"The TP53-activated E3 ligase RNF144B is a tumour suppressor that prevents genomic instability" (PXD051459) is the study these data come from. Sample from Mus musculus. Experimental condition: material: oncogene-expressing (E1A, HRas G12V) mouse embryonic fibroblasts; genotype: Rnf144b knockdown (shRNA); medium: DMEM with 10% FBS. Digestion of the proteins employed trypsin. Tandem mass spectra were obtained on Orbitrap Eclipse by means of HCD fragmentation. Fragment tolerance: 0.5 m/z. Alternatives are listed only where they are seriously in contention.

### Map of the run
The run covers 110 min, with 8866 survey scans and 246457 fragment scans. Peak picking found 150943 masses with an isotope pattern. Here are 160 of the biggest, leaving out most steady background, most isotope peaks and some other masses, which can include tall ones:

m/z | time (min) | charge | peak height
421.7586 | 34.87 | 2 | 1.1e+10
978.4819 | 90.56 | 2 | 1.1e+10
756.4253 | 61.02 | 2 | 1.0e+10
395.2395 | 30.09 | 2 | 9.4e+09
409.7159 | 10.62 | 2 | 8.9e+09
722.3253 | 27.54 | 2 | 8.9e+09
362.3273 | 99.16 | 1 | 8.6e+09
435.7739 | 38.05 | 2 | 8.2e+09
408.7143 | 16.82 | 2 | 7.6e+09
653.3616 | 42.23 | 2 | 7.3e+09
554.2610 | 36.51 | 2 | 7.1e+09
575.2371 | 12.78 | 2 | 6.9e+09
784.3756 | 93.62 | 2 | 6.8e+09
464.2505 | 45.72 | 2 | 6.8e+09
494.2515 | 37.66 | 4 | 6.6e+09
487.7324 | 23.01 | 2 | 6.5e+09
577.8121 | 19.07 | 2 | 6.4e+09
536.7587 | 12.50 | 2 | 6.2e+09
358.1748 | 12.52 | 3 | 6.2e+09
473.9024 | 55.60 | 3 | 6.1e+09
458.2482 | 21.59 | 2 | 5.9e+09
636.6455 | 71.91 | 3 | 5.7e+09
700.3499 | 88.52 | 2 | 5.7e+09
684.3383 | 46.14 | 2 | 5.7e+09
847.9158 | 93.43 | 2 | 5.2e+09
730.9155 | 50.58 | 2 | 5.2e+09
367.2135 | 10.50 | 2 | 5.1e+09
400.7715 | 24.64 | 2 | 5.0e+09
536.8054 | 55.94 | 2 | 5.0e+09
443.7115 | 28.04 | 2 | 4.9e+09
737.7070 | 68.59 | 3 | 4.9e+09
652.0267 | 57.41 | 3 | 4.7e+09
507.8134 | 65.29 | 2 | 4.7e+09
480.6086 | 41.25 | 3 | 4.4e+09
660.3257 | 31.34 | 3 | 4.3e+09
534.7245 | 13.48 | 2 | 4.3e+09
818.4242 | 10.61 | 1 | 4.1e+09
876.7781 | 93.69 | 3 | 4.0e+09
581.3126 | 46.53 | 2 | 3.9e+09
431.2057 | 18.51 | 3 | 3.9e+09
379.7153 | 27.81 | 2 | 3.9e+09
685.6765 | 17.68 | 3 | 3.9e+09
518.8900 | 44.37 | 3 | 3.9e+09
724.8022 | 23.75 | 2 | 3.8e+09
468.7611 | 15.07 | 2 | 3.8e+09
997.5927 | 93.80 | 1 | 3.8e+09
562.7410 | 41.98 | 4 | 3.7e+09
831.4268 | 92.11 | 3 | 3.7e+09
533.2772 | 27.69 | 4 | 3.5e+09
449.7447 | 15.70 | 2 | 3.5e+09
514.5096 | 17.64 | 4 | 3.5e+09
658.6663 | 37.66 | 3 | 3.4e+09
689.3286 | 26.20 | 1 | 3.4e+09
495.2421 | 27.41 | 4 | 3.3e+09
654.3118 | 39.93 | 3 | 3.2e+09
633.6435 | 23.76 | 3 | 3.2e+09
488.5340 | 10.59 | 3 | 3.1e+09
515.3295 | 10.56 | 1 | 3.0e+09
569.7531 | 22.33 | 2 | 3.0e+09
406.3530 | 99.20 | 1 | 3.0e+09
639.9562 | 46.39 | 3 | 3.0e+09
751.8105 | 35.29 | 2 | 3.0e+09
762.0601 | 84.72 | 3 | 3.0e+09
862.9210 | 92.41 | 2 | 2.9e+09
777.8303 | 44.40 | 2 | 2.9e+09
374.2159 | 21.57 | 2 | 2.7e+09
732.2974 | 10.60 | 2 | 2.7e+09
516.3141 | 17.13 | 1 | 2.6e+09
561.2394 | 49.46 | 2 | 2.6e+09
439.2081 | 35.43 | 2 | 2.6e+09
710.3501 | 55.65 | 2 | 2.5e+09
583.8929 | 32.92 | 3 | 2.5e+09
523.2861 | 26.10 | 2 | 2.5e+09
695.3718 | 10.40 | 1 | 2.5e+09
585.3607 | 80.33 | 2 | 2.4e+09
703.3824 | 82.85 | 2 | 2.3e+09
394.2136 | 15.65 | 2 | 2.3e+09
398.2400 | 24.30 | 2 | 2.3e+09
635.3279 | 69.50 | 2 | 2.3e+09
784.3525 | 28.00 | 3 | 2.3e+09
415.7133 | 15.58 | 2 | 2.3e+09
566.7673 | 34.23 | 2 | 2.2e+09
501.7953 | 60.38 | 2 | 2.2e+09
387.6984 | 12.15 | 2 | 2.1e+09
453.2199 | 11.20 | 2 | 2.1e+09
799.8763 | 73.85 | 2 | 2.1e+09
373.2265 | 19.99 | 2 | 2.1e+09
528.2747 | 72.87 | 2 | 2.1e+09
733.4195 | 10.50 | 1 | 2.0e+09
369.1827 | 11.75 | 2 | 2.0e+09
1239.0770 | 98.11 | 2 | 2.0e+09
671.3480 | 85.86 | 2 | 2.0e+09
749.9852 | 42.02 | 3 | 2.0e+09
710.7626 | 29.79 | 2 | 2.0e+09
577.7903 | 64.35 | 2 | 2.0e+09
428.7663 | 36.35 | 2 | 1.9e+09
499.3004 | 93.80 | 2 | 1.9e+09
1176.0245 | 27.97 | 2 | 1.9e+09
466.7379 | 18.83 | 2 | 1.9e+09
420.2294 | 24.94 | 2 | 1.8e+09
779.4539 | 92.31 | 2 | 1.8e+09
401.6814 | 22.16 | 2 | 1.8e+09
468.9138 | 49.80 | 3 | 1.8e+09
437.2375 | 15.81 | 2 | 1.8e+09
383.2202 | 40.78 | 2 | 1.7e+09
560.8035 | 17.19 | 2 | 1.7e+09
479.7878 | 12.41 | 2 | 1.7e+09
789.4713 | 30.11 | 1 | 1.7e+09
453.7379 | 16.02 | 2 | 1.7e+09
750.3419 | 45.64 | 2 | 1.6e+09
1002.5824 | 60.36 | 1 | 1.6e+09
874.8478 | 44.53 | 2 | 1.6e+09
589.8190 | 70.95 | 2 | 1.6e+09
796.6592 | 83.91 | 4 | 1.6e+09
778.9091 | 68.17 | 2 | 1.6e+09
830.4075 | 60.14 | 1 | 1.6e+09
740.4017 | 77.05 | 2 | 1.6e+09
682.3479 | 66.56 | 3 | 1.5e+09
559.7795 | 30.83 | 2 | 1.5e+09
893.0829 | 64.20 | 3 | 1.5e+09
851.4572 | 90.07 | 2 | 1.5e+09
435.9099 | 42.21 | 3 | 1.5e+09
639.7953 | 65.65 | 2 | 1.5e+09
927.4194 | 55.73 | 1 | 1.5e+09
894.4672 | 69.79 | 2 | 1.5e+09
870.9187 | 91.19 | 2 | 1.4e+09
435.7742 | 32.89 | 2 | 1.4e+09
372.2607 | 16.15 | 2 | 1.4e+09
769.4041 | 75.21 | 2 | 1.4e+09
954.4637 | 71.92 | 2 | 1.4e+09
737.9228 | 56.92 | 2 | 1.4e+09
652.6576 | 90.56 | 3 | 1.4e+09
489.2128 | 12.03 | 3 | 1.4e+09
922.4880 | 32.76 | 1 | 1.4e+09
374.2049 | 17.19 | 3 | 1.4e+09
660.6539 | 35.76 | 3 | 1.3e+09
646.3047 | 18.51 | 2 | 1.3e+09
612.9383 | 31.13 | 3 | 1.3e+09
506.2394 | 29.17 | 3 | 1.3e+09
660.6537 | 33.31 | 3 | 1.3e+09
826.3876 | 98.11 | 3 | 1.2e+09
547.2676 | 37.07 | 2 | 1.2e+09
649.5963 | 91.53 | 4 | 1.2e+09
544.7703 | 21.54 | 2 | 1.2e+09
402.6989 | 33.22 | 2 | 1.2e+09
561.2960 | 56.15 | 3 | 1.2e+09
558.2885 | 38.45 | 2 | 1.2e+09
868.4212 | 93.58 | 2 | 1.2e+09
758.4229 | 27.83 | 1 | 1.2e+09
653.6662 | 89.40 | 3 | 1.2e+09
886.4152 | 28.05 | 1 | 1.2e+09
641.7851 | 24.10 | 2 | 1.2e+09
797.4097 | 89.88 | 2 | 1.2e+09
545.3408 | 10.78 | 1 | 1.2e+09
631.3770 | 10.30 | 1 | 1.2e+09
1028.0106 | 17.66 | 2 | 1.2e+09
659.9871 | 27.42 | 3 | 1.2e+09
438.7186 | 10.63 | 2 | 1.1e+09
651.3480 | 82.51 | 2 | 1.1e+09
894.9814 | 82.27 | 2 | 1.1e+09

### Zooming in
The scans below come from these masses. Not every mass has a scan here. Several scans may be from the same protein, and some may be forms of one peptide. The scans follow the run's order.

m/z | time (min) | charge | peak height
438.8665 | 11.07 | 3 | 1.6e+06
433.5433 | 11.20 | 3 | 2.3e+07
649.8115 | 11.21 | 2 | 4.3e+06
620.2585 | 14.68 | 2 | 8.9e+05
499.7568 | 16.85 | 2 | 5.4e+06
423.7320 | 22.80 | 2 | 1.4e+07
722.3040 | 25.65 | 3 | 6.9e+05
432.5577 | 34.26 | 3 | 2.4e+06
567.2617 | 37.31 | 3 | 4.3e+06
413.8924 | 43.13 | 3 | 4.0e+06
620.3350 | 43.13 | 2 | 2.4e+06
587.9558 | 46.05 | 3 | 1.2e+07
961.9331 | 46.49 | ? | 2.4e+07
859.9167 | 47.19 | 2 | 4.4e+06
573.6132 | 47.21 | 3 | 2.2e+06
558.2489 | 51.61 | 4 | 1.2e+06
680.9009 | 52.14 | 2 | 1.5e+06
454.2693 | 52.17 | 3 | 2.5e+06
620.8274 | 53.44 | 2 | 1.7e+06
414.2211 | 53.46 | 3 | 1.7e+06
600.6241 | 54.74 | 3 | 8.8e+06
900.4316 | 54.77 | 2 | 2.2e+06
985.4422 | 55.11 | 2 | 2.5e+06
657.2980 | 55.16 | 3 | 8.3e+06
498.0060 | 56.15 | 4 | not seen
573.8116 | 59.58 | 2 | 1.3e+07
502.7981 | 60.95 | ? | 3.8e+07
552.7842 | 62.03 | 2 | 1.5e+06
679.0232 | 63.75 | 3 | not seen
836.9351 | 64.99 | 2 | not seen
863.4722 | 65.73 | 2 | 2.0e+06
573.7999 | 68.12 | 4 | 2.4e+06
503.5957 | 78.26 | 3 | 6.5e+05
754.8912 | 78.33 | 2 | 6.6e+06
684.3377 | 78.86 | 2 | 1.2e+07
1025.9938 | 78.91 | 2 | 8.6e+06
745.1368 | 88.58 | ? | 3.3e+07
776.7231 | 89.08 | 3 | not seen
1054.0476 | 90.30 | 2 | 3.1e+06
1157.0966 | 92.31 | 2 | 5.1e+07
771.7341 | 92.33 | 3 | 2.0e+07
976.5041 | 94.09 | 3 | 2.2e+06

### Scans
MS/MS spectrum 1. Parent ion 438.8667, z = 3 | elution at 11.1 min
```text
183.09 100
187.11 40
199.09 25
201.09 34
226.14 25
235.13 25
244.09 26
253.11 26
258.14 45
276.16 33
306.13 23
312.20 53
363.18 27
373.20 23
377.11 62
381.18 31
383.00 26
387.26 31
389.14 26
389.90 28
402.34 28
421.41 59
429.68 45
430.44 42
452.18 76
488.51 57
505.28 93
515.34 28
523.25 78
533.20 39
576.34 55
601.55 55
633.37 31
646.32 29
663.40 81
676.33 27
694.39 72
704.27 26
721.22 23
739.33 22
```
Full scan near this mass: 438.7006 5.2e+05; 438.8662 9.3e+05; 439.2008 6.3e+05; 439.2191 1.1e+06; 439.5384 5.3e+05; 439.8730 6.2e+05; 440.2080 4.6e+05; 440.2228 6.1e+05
Top candidate: HDQAAESAQAMR (99%)
Labelled peaks: b2-18 at 235.13, b2 at 253.11, y2 at 306.13, b3-18 at 363.18, y3 at 377.11, b3 at 381.18, b4 at 452.18, y4 at 505.28, b5 at 523.25, y5 at 576.34, y6-17 at 646.32, y6 at 663.40, b7 at 739.33

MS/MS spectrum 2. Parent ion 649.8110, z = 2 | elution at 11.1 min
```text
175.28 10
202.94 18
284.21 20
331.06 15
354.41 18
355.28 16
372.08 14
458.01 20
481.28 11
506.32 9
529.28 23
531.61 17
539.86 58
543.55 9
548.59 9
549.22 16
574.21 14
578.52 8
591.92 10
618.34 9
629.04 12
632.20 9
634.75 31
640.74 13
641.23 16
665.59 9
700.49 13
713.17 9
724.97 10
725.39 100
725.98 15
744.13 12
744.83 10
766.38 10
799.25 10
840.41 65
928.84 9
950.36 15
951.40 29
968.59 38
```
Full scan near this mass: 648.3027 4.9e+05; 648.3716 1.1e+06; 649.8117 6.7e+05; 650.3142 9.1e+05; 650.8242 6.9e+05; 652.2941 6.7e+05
Top candidate: AMQQDPVASSHK (99%)
Labelled peaks: a2 at 175.28, b2 at 202.94, y2 at 284.21, b3 at 331.06, y4 at 458.01, y5 at 529.28, y10-18^2 at 539.86, b5 at 574.21, prec-18^2 at 640.74, y7 at 725.39, y8 at 840.41, y9-17 at 951.40, y9 at 968.59

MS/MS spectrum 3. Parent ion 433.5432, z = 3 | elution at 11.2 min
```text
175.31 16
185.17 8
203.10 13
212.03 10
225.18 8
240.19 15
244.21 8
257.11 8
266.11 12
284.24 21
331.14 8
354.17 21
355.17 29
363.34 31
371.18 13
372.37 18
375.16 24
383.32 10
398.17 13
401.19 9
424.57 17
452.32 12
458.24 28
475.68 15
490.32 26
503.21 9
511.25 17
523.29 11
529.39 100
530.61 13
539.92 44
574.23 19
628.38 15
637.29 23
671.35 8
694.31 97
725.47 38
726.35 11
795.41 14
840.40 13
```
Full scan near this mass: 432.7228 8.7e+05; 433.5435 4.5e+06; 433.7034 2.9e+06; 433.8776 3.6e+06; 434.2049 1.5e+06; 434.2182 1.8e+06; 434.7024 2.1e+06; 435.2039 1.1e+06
The same neutral mass as scan 2, at another charge and at about the same time. Shared peaks include scan 2's b2, b3, b5, y2, y4, y5, y7 and y8.
Top candidate: AMQQDPVASSHK (99%)
Labelled peaks: b2-18 at 185.17, b2 at 203.10, y2 at 284.24, b3 at 331.14, y3-17 or y7-18^2 at 354.17, y7^2 at 363.34, y3 at 371.18, y4 at 458.24, y5-18 at 511.25, y5 at 529.39, y10-18^2 at 539.92, b5 at 574.23, y6 at 628.38, b6 at 671.35, y7 at 725.47, y7 iso1 at 726.35, y8 at 840.40

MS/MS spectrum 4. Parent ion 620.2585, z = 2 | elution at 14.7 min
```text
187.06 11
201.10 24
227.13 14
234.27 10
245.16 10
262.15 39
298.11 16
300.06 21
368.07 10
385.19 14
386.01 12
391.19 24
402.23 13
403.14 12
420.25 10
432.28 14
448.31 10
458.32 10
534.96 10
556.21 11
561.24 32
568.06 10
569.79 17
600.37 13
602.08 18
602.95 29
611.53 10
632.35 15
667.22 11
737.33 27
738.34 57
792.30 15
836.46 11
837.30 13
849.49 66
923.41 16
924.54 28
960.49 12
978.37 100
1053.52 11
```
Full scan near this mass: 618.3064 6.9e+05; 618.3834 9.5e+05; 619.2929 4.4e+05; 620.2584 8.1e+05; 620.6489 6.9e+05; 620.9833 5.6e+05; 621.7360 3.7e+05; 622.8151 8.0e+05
Top candidate: TC(+57.02)EGC(+57.02)AEAVSR (99%)
Labelled peaks: a2 at 234.27, y2 or b2 at 262.15, b3 at 391.19, a4 at 420.25, y4 at 432.28, b4 at 448.31, y5 at 561.24, y10^2 at 569.79, prec-18^2 at 611.53, y6 at 632.35, y7 at 792.30, y8 at 849.49, b9-18 or y9-18 at 960.49, y9 or b9 at 978.37

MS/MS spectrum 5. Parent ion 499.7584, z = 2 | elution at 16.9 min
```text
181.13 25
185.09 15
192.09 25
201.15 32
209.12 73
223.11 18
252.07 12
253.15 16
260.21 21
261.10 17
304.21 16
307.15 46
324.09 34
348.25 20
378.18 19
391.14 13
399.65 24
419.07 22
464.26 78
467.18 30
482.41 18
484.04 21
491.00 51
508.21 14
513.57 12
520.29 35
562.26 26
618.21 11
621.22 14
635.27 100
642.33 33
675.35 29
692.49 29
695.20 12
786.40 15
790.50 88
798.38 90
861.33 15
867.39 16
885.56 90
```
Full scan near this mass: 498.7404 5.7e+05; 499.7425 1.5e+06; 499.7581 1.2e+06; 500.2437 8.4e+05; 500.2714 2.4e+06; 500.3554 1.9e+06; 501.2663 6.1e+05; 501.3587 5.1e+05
Top candidate: AHDLALAC(+57.02)K (99%)
Labelled peaks: a2 at 181.13, b2-17 at 192.09, b2 at 209.12, y2 at 307.15, b3 at 324.09, y3 at 378.18, y8^2 at 464.26, prec-18^2 at 491.00, b5 at 508.21, y5 at 562.26, b6 at 621.22, y6 at 675.35, b7 at 692.49, y7 at 790.50

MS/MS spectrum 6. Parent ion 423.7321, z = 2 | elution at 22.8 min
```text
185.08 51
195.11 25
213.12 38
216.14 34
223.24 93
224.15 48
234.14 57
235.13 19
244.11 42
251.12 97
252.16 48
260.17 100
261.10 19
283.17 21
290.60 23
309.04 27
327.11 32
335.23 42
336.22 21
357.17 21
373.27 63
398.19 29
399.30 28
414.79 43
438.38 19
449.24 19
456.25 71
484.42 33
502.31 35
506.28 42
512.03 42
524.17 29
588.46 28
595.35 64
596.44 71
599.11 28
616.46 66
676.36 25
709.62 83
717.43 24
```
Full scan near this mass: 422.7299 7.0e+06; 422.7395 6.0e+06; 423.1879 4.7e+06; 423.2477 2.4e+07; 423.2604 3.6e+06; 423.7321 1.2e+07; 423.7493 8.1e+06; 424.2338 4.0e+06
Top candidate: unidentified

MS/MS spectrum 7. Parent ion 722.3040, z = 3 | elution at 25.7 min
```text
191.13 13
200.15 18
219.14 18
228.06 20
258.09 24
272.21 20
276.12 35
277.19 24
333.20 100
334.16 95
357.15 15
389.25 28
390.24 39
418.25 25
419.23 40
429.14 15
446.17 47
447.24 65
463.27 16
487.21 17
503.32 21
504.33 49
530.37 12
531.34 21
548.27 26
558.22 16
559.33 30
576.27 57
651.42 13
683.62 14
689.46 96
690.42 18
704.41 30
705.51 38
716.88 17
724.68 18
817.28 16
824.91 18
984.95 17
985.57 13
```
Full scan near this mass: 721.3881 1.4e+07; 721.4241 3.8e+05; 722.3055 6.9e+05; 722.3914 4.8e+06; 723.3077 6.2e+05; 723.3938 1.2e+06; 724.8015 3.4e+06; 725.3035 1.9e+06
Top candidate: VPGTYC(+57.02)GDNC(+57.02)SHSTVEEPR (60%)
Labelled peaks: y2 at 272.21, y4 at 530.37, y18^3 at 689.46, y7 at 817.28, y17^2 at 984.95

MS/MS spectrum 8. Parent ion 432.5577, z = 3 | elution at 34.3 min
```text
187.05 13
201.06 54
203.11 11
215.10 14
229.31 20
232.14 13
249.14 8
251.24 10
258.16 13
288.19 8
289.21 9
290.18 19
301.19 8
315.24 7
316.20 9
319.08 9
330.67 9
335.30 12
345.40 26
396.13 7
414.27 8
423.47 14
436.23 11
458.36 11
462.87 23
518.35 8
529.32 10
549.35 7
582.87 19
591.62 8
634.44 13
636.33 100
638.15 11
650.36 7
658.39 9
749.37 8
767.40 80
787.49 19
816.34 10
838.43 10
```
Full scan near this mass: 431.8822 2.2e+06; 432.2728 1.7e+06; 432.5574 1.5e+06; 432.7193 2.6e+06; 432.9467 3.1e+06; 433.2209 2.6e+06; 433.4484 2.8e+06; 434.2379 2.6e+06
Top candidate: LEEHEEALLGR (99%)
Labelled peaks: a2 or y2-17 at 215.10, y2 at 232.14, y3 at 345.40, y4 at 458.36, y8^2 at 462.87, y9-18^2 at 518.35, y5 at 529.32, y10-18^2 at 582.87, y6 at 658.39, b6-18 at 749.37, b6 at 767.40, y7 at 787.49, b7 at 838.43

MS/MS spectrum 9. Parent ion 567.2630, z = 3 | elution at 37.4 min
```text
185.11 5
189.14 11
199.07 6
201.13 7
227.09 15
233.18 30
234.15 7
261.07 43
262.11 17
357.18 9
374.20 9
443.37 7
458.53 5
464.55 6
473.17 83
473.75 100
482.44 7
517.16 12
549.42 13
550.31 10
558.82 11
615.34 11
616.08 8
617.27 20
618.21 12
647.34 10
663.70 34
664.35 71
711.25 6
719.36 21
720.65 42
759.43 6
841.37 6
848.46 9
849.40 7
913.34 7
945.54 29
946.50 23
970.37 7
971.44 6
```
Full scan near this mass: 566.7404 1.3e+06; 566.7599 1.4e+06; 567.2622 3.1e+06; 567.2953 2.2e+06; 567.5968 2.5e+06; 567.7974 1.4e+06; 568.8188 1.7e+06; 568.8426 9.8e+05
Top candidate: PYLPMGEASHPEESR (99%)
Labelled peaks: a2 at 233.18, b2 at 261.07, y2 at 262.11, b3-17 at 357.18, b3 at 374.20, b9^2 at 473.75, y11^2 at 615.34, y5 at 617.27, y12^2 at 663.70, y13^2 at 720.65, y7 at 841.37

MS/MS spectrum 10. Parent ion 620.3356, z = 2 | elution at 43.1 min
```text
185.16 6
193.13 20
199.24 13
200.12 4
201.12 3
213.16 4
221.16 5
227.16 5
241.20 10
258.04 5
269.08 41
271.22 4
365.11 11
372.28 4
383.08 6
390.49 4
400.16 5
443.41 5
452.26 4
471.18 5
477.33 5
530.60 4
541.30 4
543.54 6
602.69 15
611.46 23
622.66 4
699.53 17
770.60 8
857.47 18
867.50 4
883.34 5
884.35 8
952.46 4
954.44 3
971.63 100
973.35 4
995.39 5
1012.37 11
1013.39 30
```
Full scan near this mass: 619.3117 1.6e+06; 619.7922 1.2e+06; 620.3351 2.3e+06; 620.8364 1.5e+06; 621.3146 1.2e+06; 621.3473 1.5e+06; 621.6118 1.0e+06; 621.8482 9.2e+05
Top candidate: HMNSAGVLAALR (99%)
Labelled peaks: a2 at 241.20, b2 at 269.08, y2-17 at 271.22, b3-18 at 365.11, b3 at 383.08, b4-18 at 452.26, b5 at 541.30, y5 at 543.54, prec-18^2 at 611.46, y7 at 699.53, y8 at 770.60, y9 at 857.47, b10 at 952.46, y10 at 971.63

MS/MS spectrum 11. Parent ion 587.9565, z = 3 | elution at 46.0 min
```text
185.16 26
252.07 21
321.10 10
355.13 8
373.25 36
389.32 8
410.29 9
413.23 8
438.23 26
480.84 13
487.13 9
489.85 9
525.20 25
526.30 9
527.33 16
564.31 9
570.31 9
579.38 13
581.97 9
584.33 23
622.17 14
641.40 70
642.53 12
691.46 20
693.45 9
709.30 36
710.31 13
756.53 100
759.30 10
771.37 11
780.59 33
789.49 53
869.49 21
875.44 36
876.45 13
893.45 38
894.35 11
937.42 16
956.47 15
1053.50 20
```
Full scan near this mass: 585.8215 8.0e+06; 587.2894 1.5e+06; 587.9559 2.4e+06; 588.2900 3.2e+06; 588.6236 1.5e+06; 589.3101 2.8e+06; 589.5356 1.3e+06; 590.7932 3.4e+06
Top candidate: AIGGHWSPSLDGPNPEK (99%)
Labelled peaks: b2 at 185.16, y6^2 at 321.10, y3 at 373.25, b9-18^2 at 438.23, y4 at 487.13, y10^2 at 527.33, y16^3 at 564.31, prec-18^3 at 581.97, y5 at 584.33, y6 at 641.40, y6 iso1 at 642.53, b7 at 709.30, b7 iso1 at 710.31, y7 at 756.53, y15-18^2 at 780.59, y15^2 at 789.49, y8 at 869.49, b9-18 at 875.44, b9-18 iso1 at 876.45, b9 at 893.45, b9 iso1 at 894.35, y9 at 956.47, y10 at 1053.50

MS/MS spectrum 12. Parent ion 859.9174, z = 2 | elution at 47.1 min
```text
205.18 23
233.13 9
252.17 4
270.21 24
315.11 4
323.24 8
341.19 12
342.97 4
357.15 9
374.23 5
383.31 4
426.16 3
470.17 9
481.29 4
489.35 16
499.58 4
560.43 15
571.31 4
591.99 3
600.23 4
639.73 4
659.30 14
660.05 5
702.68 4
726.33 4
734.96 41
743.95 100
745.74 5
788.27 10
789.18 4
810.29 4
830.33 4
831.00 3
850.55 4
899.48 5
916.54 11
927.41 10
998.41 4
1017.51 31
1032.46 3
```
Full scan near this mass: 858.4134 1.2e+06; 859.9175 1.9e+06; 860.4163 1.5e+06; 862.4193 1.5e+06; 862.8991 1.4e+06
Top candidate: TMPATAETQEVADQVK (99%)
Labelled peaks: a2 at 205.18, b2 at 233.13, y3-17 at 357.15, y3 at 374.23, b4-18 at 383.31, y4 at 489.35, y5 at 560.43, y6 at 659.30, y14-18^2 at 734.96, y14^2 at 743.95, y7 at 788.27, y7 iso1 at 789.18, y8-17 at 899.48, y8 at 916.54, y9 at 1017.51, a10 at 1032.46

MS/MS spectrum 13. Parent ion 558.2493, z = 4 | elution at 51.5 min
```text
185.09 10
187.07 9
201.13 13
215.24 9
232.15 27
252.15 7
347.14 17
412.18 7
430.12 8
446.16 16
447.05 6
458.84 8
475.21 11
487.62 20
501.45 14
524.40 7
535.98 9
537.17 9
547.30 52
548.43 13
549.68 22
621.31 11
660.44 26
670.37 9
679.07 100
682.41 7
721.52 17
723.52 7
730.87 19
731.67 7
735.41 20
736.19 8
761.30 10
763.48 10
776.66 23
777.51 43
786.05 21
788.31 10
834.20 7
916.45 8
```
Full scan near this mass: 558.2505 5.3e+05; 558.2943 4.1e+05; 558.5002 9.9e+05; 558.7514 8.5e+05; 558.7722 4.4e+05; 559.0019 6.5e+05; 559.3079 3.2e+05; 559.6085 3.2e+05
Top candidate: HNC(+57.02)DFC(+57.02)VHGNDITLTVDGR (99%)
Labelled peaks: y2 at 232.15, b2 at 252.15, y3 at 347.14, b3 at 412.18, y4 at 446.16, y4 iso1 at 447.05, b13^3 at 524.40, b8^2 at 535.98, y5 at 547.30, y5 iso1 at 548.43, b10^2 at 621.31, y6 at 660.44, b11^2 at 679.07, b12^2 at 735.41, y7 at 761.30, b13^2 at 786.05, b6 at 834.20

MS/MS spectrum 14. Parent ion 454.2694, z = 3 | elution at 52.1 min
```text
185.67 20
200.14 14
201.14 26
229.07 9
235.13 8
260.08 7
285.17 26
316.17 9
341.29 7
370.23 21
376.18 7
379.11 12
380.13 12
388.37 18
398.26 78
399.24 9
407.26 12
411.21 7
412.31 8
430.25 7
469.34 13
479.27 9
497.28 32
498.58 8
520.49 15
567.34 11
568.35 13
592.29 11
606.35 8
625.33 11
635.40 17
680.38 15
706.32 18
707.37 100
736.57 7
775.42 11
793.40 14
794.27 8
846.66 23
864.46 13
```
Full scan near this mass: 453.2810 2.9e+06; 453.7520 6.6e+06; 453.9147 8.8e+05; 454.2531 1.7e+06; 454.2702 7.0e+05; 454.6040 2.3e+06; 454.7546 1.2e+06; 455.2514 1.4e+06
Top candidate: RQIVAGTN(+0.98)LFIK (99%)
Labelled peaks: y2 at 260.08, b2 at 285.17, a3 at 370.23, y7-18^2 at 388.37, b3 at 398.26, b3 iso1 at 399.24, y3 at 407.26, b8-18^2 at 412.31, b4-18 at 479.27, b4 at 497.28, y4 at 520.49, b5 at 568.35, b6 at 625.33, y5 at 635.40, y6 at 736.57, y7-18 at 775.42, y7 at 793.40, y7 iso1 at 794.27, y8 at 864.46

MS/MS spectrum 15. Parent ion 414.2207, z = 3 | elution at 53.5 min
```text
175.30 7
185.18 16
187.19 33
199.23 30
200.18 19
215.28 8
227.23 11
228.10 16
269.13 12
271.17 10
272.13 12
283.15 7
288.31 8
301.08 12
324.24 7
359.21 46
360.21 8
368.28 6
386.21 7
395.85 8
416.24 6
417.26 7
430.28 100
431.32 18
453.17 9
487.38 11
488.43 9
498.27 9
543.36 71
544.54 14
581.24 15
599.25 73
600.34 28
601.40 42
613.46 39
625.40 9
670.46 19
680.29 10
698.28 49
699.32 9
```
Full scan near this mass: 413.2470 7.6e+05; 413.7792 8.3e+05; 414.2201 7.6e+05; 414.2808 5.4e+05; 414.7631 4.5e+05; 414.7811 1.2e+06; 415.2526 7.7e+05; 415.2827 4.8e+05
Top candidate: HMN(+0.98)SAGVLAALR (90%)
Labelled peaks: y1 at 175.30, b2 at 269.13, y2-17 at 271.17, y2 at 288.31, y3 at 359.21, y3 iso1 at 360.21, y8^2 at 386.21, y4 at 430.28, y4 iso1 at 431.32, b4-18 at 453.17, y5 at 543.36, y5 iso1 at 544.54, b6-18 at 581.24, b6 at 599.25, b6 iso1 at 600.34, y6-17 at 625.40, b7-18 at 680.29, b7 at 698.28, b7 iso1 at 699.32

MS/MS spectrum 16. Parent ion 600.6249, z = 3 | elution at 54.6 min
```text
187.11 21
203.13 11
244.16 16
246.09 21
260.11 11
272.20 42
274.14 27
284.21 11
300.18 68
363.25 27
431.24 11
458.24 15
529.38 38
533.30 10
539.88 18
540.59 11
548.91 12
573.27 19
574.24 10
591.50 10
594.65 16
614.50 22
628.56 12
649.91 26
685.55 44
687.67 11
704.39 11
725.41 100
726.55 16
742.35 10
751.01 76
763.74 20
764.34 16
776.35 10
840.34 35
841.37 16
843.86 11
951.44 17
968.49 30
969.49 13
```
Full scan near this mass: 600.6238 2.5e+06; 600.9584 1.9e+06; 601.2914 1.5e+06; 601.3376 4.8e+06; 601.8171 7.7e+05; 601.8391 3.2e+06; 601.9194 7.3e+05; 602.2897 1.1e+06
Against scan 3, this peptide measures about 501.25 Da heavier. Recurring here: scan 3's y2, y4, y7, y7^2 and y8. Shifted by that mass: scan 3's b2 to 704.39 (b6 here).
Top candidate: LWMAAMQQDPVASSHK (99%)
Labelled peaks: a2 at 272.20, y2 at 284.21, b2 at 300.18, y7^2 at 363.25, b3 at 431.24, y4 at 458.24, y5 or b9-18^2 at 529.38, y10-18^2 at 539.88, y10^2 at 548.91, b5 at 573.27, prec-18^3 at 594.65, y11^2 at 614.50, y12^2 at 649.91, y13^2 at 685.55, b6 at 704.39, y7 at 725.41, y7 iso1 at 726.55, y14^2 at 751.01, y8 at 840.34, y8 iso1 at 841.37, y15^2 at 843.86, y9-17 at 951.44, y9 at 968.49, y9 iso1 at 969.49

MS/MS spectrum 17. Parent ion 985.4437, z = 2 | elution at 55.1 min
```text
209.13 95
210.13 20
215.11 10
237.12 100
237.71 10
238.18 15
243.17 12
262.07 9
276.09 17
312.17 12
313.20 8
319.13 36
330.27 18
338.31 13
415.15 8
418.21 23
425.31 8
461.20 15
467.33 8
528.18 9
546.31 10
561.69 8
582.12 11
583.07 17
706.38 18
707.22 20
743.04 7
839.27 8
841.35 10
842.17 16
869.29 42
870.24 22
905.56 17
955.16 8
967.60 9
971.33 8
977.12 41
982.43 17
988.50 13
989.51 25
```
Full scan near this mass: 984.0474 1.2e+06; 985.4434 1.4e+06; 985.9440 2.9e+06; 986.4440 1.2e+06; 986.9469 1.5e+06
Top candidate: HVTEDC(+57.02)VFIYC(+57.02)QVGDK (99%)
Labelled peaks: a2 at 209.13, b2 at 237.12, y2 at 262.07, y3 at 319.13, b3 at 338.31, y4 at 418.21, b4 at 467.33, y5-18 at 528.18, y5 at 546.31, b5 at 582.12, y6 at 706.38, b7 at 841.35, y7 at 869.29, y7 iso1 at 870.24, y8 at 982.43, b8 at 988.50

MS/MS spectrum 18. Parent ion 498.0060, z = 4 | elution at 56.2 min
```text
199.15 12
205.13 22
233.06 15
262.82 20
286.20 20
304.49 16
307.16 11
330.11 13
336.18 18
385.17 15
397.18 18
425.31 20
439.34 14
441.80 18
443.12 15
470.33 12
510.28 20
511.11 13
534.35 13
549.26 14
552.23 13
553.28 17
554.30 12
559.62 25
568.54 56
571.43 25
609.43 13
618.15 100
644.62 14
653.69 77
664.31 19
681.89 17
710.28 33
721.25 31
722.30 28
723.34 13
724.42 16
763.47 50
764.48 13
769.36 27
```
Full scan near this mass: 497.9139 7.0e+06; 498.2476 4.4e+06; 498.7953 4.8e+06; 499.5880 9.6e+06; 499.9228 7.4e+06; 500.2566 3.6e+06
Top candidate: EEAIQLAVEELHQQHSK (99%)
Labelled peaks: b3 at 330.11, y7^2 at 439.34, b4 at 443.12, b5-18 at 553.28, y9^2 at 568.54, b5 at 571.43, y10^2 at 618.15, y11^2 at 653.69, b12^2 at 681.89, y12^2 at 710.28

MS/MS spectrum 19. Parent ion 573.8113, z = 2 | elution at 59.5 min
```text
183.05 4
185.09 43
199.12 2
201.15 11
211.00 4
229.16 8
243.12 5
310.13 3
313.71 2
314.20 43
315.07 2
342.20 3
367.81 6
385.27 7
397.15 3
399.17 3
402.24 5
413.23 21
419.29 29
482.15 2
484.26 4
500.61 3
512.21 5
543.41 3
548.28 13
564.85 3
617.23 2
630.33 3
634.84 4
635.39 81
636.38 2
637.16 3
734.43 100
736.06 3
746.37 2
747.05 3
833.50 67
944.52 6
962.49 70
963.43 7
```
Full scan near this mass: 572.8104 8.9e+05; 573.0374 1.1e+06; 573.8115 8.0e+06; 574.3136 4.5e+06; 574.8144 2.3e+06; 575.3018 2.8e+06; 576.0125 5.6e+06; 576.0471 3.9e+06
Top candidate: ALEVVSEPFR (99%)
Labelled peaks: b2 at 185.09, y3-18^2 at 201.15, b3 at 314.20, y6^2 at 367.81, a4 at 385.27, y3-17 at 402.24, b4 at 413.23, y3 at 419.29, a5 at 484.26, b5 at 512.21, y4 at 548.28, prec-18^2 at 564.85, y5-18 at 617.23, y5 at 635.39, y5 iso1 at 636.38, y6 at 734.43, y7 at 833.50, y8 at 962.49, y8 iso1 at 963.43

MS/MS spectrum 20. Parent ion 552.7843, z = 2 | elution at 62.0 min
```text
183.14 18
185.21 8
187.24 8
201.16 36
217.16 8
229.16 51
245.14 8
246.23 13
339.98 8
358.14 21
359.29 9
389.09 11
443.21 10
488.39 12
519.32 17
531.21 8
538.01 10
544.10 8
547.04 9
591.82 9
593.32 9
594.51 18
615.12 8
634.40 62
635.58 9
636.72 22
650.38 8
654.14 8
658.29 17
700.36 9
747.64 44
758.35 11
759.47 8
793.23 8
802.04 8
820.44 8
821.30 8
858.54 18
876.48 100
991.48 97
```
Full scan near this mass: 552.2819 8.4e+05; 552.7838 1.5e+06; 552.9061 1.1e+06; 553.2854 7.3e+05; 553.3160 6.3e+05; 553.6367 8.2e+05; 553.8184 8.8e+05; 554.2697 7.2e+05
Top candidate: LDELDC(+57.02)LVK (99%)
Labelled peaks: a2 at 201.16, b2 at 229.16, y2 at 246.23, b3 at 358.14, y3 at 359.29, y4 at 519.32, prec-18^2 at 544.10, y5 at 634.40, y5 iso1 at 635.58, y6 at 747.64, y7-18 at 858.54, y7 at 876.48, y8 at 991.48

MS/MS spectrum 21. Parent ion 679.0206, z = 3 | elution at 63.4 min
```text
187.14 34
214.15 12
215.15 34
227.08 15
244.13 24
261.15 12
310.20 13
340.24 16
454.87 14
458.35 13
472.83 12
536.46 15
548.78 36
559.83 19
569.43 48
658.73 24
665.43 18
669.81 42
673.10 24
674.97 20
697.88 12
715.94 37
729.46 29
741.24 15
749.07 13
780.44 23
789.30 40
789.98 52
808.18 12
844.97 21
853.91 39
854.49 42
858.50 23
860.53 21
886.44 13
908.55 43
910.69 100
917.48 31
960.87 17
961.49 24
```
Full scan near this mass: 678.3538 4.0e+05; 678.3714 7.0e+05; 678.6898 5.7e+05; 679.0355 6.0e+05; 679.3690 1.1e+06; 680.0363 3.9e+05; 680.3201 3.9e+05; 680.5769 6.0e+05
Top candidate: LTIEFTEEYPNKPPTVR isolated at M+1 (80%)
Labelled peaks: a2 at 187.14, b2 at 215.15, b3-18 at 310.20, y8^2 at 454.87, y9^2 at 536.46, y5 at 569.43, y11^2 at 665.43, b11^2 at 669.81, prec-18^3 at 673.10, y12^2 at 715.94, y13-18^2 at 780.44, y13^2 at 789.30, y14-18^2 at 844.97, y14^2 at 853.91, y8 at 908.55, y15^2 at 910.69, y16^2 at 960.87

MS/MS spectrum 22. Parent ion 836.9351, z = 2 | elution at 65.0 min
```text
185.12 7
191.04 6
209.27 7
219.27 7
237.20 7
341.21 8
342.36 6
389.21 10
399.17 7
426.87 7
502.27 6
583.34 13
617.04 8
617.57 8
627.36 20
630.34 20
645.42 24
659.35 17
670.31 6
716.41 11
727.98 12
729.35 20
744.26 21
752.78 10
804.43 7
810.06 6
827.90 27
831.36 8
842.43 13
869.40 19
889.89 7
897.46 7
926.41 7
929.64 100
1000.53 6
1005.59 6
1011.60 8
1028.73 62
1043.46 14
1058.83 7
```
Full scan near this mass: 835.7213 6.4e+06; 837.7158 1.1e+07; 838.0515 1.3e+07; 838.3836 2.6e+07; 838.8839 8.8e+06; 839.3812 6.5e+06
Top candidate: SMDSSHVSLVQLTLR (99%)
Labelled peaks: a2 at 191.04, b2 at 219.27, y3 at 389.21, y4 at 502.27, y10^2 at 583.34, a6 at 617.04, b6-18 or y11^2 at 627.36, y5 at 630.34, b6 at 645.42, y12^2 at 670.31, y13^2 at 727.98, y6 at 729.35, b7 at 744.26, prec-18^2 at 827.90, b8 at 831.36, y7 at 842.43, b9-18 at 926.41, y8 at 929.64, y9-17 at 1011.60, y9 at 1028.73, b10 at 1043.46

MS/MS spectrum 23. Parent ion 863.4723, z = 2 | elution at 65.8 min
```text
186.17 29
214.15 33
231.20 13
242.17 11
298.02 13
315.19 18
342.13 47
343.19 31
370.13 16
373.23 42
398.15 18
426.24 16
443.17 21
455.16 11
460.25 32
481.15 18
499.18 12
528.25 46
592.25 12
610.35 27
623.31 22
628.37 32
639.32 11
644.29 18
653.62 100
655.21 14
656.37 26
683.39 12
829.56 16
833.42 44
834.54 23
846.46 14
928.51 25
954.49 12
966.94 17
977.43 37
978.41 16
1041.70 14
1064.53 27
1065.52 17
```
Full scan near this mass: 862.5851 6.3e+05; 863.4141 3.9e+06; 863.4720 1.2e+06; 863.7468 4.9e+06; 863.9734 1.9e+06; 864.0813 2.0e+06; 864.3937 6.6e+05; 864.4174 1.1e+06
Top candidate: VDQVQDIVTGNPTVIK (70%)
Labelled peaks: y2-18 at 242.17, a3 at 315.19, y4-17 at 443.17, y4 at 460.25, y8 at 829.56, y9 at 928.51, y10 at 1041.70

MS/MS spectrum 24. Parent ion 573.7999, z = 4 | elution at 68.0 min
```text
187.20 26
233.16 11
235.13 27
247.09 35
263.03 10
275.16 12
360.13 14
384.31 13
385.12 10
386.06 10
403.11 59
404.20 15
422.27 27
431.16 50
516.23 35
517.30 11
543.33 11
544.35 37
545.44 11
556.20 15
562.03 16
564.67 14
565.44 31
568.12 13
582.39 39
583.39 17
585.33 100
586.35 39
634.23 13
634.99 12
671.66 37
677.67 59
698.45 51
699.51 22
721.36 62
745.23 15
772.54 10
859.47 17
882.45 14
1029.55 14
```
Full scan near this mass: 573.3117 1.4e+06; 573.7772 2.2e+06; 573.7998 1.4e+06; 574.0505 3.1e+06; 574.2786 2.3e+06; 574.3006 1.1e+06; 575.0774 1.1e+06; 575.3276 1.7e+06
Top candidate: MMEN(+0.98)GIKPVYVFDGKPPQLK (98%)
Labelled peaks: a2 at 235.13, b2 at 263.03, y7^2 at 384.31, b7^2 at 403.11, y5 at 582.39, y5 iso1 at 583.39, y18^3 at 677.67, y19^3 at 721.36, y8 at 882.45, y9 at 1029.55

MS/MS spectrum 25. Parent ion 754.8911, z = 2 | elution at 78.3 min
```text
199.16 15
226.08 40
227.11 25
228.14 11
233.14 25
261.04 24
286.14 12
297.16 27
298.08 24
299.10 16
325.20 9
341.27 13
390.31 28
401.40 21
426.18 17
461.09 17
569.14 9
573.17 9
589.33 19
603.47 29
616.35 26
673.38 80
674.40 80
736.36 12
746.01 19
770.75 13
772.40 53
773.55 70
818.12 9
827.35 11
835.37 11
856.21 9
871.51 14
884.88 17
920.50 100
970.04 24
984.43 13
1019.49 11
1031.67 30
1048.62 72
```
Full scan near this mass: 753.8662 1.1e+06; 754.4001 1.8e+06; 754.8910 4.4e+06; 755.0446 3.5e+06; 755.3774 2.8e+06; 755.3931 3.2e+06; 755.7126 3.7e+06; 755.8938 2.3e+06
Top candidate: YPEAQFVASDILR (99%)
Labelled peaks: a2 at 233.14, b2 at 261.04, b3 at 390.31, y3 at 401.40, b4 or y8^2 at 461.09, b5 at 589.33, y5 at 603.47, y12^2 at 673.38, y6 at 674.40, b6 at 736.36, prec-18^2 at 746.01, y7 at 773.55, b7 at 835.37, y8 at 920.50, y9-17 at 1031.67, y9 at 1048.62

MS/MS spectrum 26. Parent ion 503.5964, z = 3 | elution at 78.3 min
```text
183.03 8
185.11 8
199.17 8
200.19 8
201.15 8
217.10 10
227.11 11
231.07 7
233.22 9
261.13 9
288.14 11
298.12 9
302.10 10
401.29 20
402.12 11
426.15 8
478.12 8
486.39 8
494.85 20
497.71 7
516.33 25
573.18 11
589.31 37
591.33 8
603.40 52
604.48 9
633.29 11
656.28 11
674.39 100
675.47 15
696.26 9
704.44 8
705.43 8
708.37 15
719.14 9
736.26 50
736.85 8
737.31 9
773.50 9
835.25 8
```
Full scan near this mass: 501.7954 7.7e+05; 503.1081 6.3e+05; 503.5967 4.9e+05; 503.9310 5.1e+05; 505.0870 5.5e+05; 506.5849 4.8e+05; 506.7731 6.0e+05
Same neutral mass as scan 25, in a different charge state and at about the same time. The peaks in common include that scan's b2, b5, b6, y3, y5, y6 and y7.
Top candidate: YPEAQFVASDILR (99%)
Labelled peaks: y3^2 at 201.15, b4^2 at 231.07, a2 at 233.22, b2 at 261.13, y2 at 288.14, y3 at 401.29, y4 at 516.33, b5 at 589.31, y5 at 603.40, y5 iso1 at 604.48, y6 at 674.39, y6 iso1 at 675.47, b6 at 736.26, y7 at 773.50

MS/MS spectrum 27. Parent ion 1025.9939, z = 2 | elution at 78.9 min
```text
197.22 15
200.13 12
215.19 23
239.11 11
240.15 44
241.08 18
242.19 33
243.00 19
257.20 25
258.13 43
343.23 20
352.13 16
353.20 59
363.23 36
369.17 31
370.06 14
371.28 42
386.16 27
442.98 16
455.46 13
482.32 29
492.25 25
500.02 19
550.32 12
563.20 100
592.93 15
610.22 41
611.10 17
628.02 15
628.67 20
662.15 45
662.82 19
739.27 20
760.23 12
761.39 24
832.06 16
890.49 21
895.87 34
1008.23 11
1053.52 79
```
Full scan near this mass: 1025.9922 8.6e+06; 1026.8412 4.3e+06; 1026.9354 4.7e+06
Top candidate: ELQQELQEYEVVAESEK (99%)
Labelled peaks: a2 at 215.19, a3 at 343.23, b3-18 at 353.20, y3 at 363.23, b3 at 371.28, b4-17 at 482.32, y4 at 492.25, y5 at 563.20, b5-18 at 610.22, b5-18 iso1 at 611.10, y6 at 662.15, y7 at 761.39, y8 at 890.49, y9 at 1053.52

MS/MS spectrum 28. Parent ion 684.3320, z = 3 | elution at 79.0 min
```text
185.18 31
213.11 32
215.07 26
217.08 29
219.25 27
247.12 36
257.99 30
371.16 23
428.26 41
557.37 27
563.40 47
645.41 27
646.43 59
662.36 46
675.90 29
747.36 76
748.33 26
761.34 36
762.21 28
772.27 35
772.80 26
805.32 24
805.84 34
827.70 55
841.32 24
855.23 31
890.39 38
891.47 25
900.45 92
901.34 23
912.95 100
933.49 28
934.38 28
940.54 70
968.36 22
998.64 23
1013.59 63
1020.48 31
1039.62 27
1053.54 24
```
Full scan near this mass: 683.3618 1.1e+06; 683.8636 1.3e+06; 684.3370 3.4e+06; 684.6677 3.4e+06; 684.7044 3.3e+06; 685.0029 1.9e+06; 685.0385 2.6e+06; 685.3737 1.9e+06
The same neutral mass as scan 27, at another charge and at about the same time. The peaks in common include that scan's b3, y5, y6, y7, y8 and y9.
Top candidate: ELQQELQEYEVVAESEK (90%)
Labelled peaks: a2 at 215.07, b3 at 371.16, y5 at 563.40, y6-17 or b10^2 at 645.41, y6 at 662.36, y7 at 761.34, y14^2 or a7 at 841.32, y8 at 890.39, y8 iso1 at 891.47, b8 at 998.64, y9 at 1053.54

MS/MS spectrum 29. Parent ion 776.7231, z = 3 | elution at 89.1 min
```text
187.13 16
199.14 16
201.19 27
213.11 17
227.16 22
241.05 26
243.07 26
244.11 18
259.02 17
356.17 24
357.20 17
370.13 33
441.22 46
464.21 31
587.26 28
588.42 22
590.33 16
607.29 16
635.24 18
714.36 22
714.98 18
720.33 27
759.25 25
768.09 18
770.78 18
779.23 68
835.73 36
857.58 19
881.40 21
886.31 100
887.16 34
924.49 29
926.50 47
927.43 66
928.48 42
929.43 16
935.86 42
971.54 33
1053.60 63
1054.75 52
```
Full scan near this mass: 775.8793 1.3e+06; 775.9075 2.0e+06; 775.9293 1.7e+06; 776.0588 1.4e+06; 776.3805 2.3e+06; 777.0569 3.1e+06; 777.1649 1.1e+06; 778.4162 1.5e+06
Top candidate: EEEAVTIEMNEPVHLTFALR (99%)
Labelled peaks: b2-18 at 241.05, b2 at 259.02, b3-18 at 370.13, b4-18 at 441.22, y5-17 at 590.33, y5 at 607.29, y12^2 at 714.36, y6 at 720.33, y13^2 at 779.23, y14^2 at 835.73, y7 at 857.58, y15^2 at 886.31, y16^2 at 935.86, y9 at 1053.60, y9 iso1 at 1054.75

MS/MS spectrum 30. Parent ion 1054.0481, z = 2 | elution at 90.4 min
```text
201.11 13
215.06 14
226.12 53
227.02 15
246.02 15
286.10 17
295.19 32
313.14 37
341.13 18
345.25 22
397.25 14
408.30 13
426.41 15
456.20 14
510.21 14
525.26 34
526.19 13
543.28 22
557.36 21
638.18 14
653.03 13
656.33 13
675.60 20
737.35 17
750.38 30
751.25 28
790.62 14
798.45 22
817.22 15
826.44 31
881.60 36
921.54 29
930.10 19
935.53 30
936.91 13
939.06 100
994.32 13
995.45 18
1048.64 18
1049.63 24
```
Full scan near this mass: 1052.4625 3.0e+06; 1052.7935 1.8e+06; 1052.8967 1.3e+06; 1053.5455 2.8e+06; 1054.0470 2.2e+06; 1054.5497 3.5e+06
Top candidate: DDPQSITADDLHQLLVVAR isolated at M+1 (99%)
Labelled peaks: y2 at 246.02, y3 at 345.25, b4 at 456.20, b5-18 or y9^2 at 525.26, b5 at 543.28, y5 at 557.36, b6-18 at 638.18, b6 at 656.33, y12^2 at 675.60, y7 at 798.45, y15^2 at 826.44, b16^2 at 881.60, y8 at 935.53, y9 at 1048.64

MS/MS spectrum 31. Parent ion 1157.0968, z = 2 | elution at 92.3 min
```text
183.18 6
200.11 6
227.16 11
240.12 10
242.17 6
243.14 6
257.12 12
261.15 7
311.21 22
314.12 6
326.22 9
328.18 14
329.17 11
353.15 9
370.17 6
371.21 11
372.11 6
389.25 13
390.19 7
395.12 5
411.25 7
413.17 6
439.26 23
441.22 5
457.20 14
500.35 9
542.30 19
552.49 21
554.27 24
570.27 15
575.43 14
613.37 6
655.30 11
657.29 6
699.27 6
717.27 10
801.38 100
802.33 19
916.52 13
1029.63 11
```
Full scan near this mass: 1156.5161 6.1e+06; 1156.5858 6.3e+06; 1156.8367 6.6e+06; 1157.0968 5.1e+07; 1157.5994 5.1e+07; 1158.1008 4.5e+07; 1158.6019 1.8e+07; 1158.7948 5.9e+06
Top candidate: EAQQLFLEPEVLDPESVELK (90%)
Labelled peaks: b2-18 at 183.18, y2-18 at 242.17, b3-18 at 311.21, y3-18 at 371.21, y3 at 389.25, b4-18 at 439.26, b4 at 457.20, a5 at 542.30, b5 at 570.27, y5 at 575.43, b6-18 at 699.27, b6 at 717.27, y7 at 801.38, y7 iso1 at 802.33, y8 at 916.52, y9 at 1029.63

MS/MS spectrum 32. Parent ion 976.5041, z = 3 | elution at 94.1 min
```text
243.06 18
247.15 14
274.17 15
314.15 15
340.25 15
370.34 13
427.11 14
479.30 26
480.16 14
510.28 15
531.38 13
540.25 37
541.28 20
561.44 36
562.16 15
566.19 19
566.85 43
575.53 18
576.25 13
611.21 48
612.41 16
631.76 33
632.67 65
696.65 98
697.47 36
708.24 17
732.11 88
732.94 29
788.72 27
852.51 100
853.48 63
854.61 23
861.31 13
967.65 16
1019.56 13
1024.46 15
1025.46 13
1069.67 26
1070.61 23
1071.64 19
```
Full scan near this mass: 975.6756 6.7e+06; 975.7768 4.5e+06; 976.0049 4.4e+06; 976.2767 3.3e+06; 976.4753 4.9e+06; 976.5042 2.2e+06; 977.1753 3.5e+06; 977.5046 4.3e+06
Top candidate: N(+0.98)HVQPYIPSILEALMVPTSQGFTEVR (65%) or NHVQ(+0.98)PYIPSILEALMVPTSQGFTEVR (10%) or NHVQPYIPSILEALMVPTSQ(+0.98)GFTEVR (10%)
Labelled peaks (top candidate): y2 at 274.17, b7^2 at 427.11, y10^2 at 561.44, y11^2 at 611.21, b11^2 at 632.67, y6 at 708.24, b9-18 at 1019.56, y9 at 1024.46

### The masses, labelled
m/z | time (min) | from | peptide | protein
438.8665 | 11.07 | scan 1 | HDQAAESAQAMR | Golgb1
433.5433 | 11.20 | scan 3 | AMQQDPVASSHK | Gsto1
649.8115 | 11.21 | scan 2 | AMQQDPVASSHK | Gsto1
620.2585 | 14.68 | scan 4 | TC(+57.02)EGC(+57.02)AEAVSR | Atox1
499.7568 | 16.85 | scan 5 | AHDLALAC(+57.02)K | St13
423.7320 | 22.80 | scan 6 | unassigned | -
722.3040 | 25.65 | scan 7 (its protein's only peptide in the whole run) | VPGTYC(+57.02)GDNC(+57.02)SHSTVEEPR (uncertain) | Bbx, if the peptide is right (rests on one peptide)
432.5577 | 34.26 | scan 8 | LEEHEEALLGR | Golgb1
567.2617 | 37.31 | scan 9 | PYLPMGEASHPEESR | Git2
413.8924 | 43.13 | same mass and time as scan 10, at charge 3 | HMNSAGVLAALR | Bpnt1
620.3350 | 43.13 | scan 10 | HMNSAGVLAALR | Bpnt1
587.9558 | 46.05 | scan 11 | AIGGHWSPSLDGPNPEK | Ccar1
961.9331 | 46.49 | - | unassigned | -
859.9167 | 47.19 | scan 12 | TMPATAETQEVADQVK | Cstb
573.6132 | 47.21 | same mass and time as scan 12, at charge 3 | TMPATAETQEVADQVK | Cstb
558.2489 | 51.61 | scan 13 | HNC(+57.02)DFC(+57.02)VHGNDITLTVDGR | Pcyt2
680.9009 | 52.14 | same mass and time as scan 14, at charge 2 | RQIVAGTN(+0.98)LFIK | Cstb
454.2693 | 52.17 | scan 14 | RQIVAGTN(+0.98)LFIK | Cstb
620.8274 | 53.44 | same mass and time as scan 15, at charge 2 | HMN(+0.98)SAGVLAALR | Bpnt1
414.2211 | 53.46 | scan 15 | HMN(+0.98)SAGVLAALR | Bpnt1
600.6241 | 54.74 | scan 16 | LWMAAMQQDPVASSHK | Gsto1
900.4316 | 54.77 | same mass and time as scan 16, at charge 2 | LWMAAMQQDPVASSHK | Gsto1
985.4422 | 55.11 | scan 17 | HVTEDC(+57.02)VFIYC(+57.02)QVGDK | Txndc17
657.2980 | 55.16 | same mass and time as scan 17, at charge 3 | HVTEDC(+57.02)VFIYC(+57.02)QVGDK | Txndc17
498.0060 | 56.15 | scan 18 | EEAIQLAVEELHQQHSK | Golgb1
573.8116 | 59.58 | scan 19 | ALEVVSEPFR | Psmd2
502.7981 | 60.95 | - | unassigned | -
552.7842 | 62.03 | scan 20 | LDELDC(+57.02)LVK | Pank3
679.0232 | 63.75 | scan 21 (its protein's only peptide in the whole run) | LTIEFTEEYPNKPPTVR isolated at M+1 (uncertain) | Ube2a, if the peptide is right (rests on one peptide)
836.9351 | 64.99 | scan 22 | SMDSSHVSLVQLTLR | Pcna
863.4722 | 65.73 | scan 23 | VDQVQDIVTGNPTVIK (uncertain) | Iqgap2, if the peptide is right
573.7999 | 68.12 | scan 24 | MMEN(+0.98)GIKPVYVFDGKPPQLK | a variant or close relative of Fen1
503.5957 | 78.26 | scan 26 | YPEAQFVASDILR | Dnajc7
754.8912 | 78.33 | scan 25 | YPEAQFVASDILR | Dnajc7
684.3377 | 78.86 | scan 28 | ELQQELQEYEVVAESEK | Syap1
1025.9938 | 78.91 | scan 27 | ELQQELQEYEVVAESEK | Syap1
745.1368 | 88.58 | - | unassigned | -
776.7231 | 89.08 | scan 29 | EEEAVTIEMNEPVHLTFALR | Pcna
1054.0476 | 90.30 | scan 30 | DDPQSITADDLHQLLVVAR isolated at M+1 | Mcmbp
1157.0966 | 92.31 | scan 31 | EAQQLFLEPEVLDPESVELK | a variant or close relative of Fen1
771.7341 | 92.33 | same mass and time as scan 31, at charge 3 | EAQQLFLEPEVLDPESVELK | a variant or close relative of Fen1
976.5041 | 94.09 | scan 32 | N(+0.98)HVQPYIPSILEALMVPTSQGFTEVR (site uncertain) | Niban2

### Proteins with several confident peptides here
- Scans 1, 8 and 18: 3 peptides of Golgb1 protein (Golgb1, B2RWW2). These scans cover residues 269-279, 418-429 and 2380-2396 of its 3238 residues.
- Scans 2, 3 and 16: 2 peptides of Glutathione S-transferase omega-1 (Gsto1, O09131). These scans cover residues 200-215 of its 240 residues.
- Scans 12 and 14: 2 peptides of Cystatin-B (Cstb, Q62426). These scans cover residues 9-24 and 45-56 of its 98 residues.
- Scans 22 and 29: 2 peptides of Proliferating cell nuclear antigen (Pcna, P17918). These scans cover residues 39-53 and 191-210 of its 261 residues.
- Scans 24 and 31: 2 peptides of Flap endonuclease 1 (Fen1, P39749) or of its close relatives.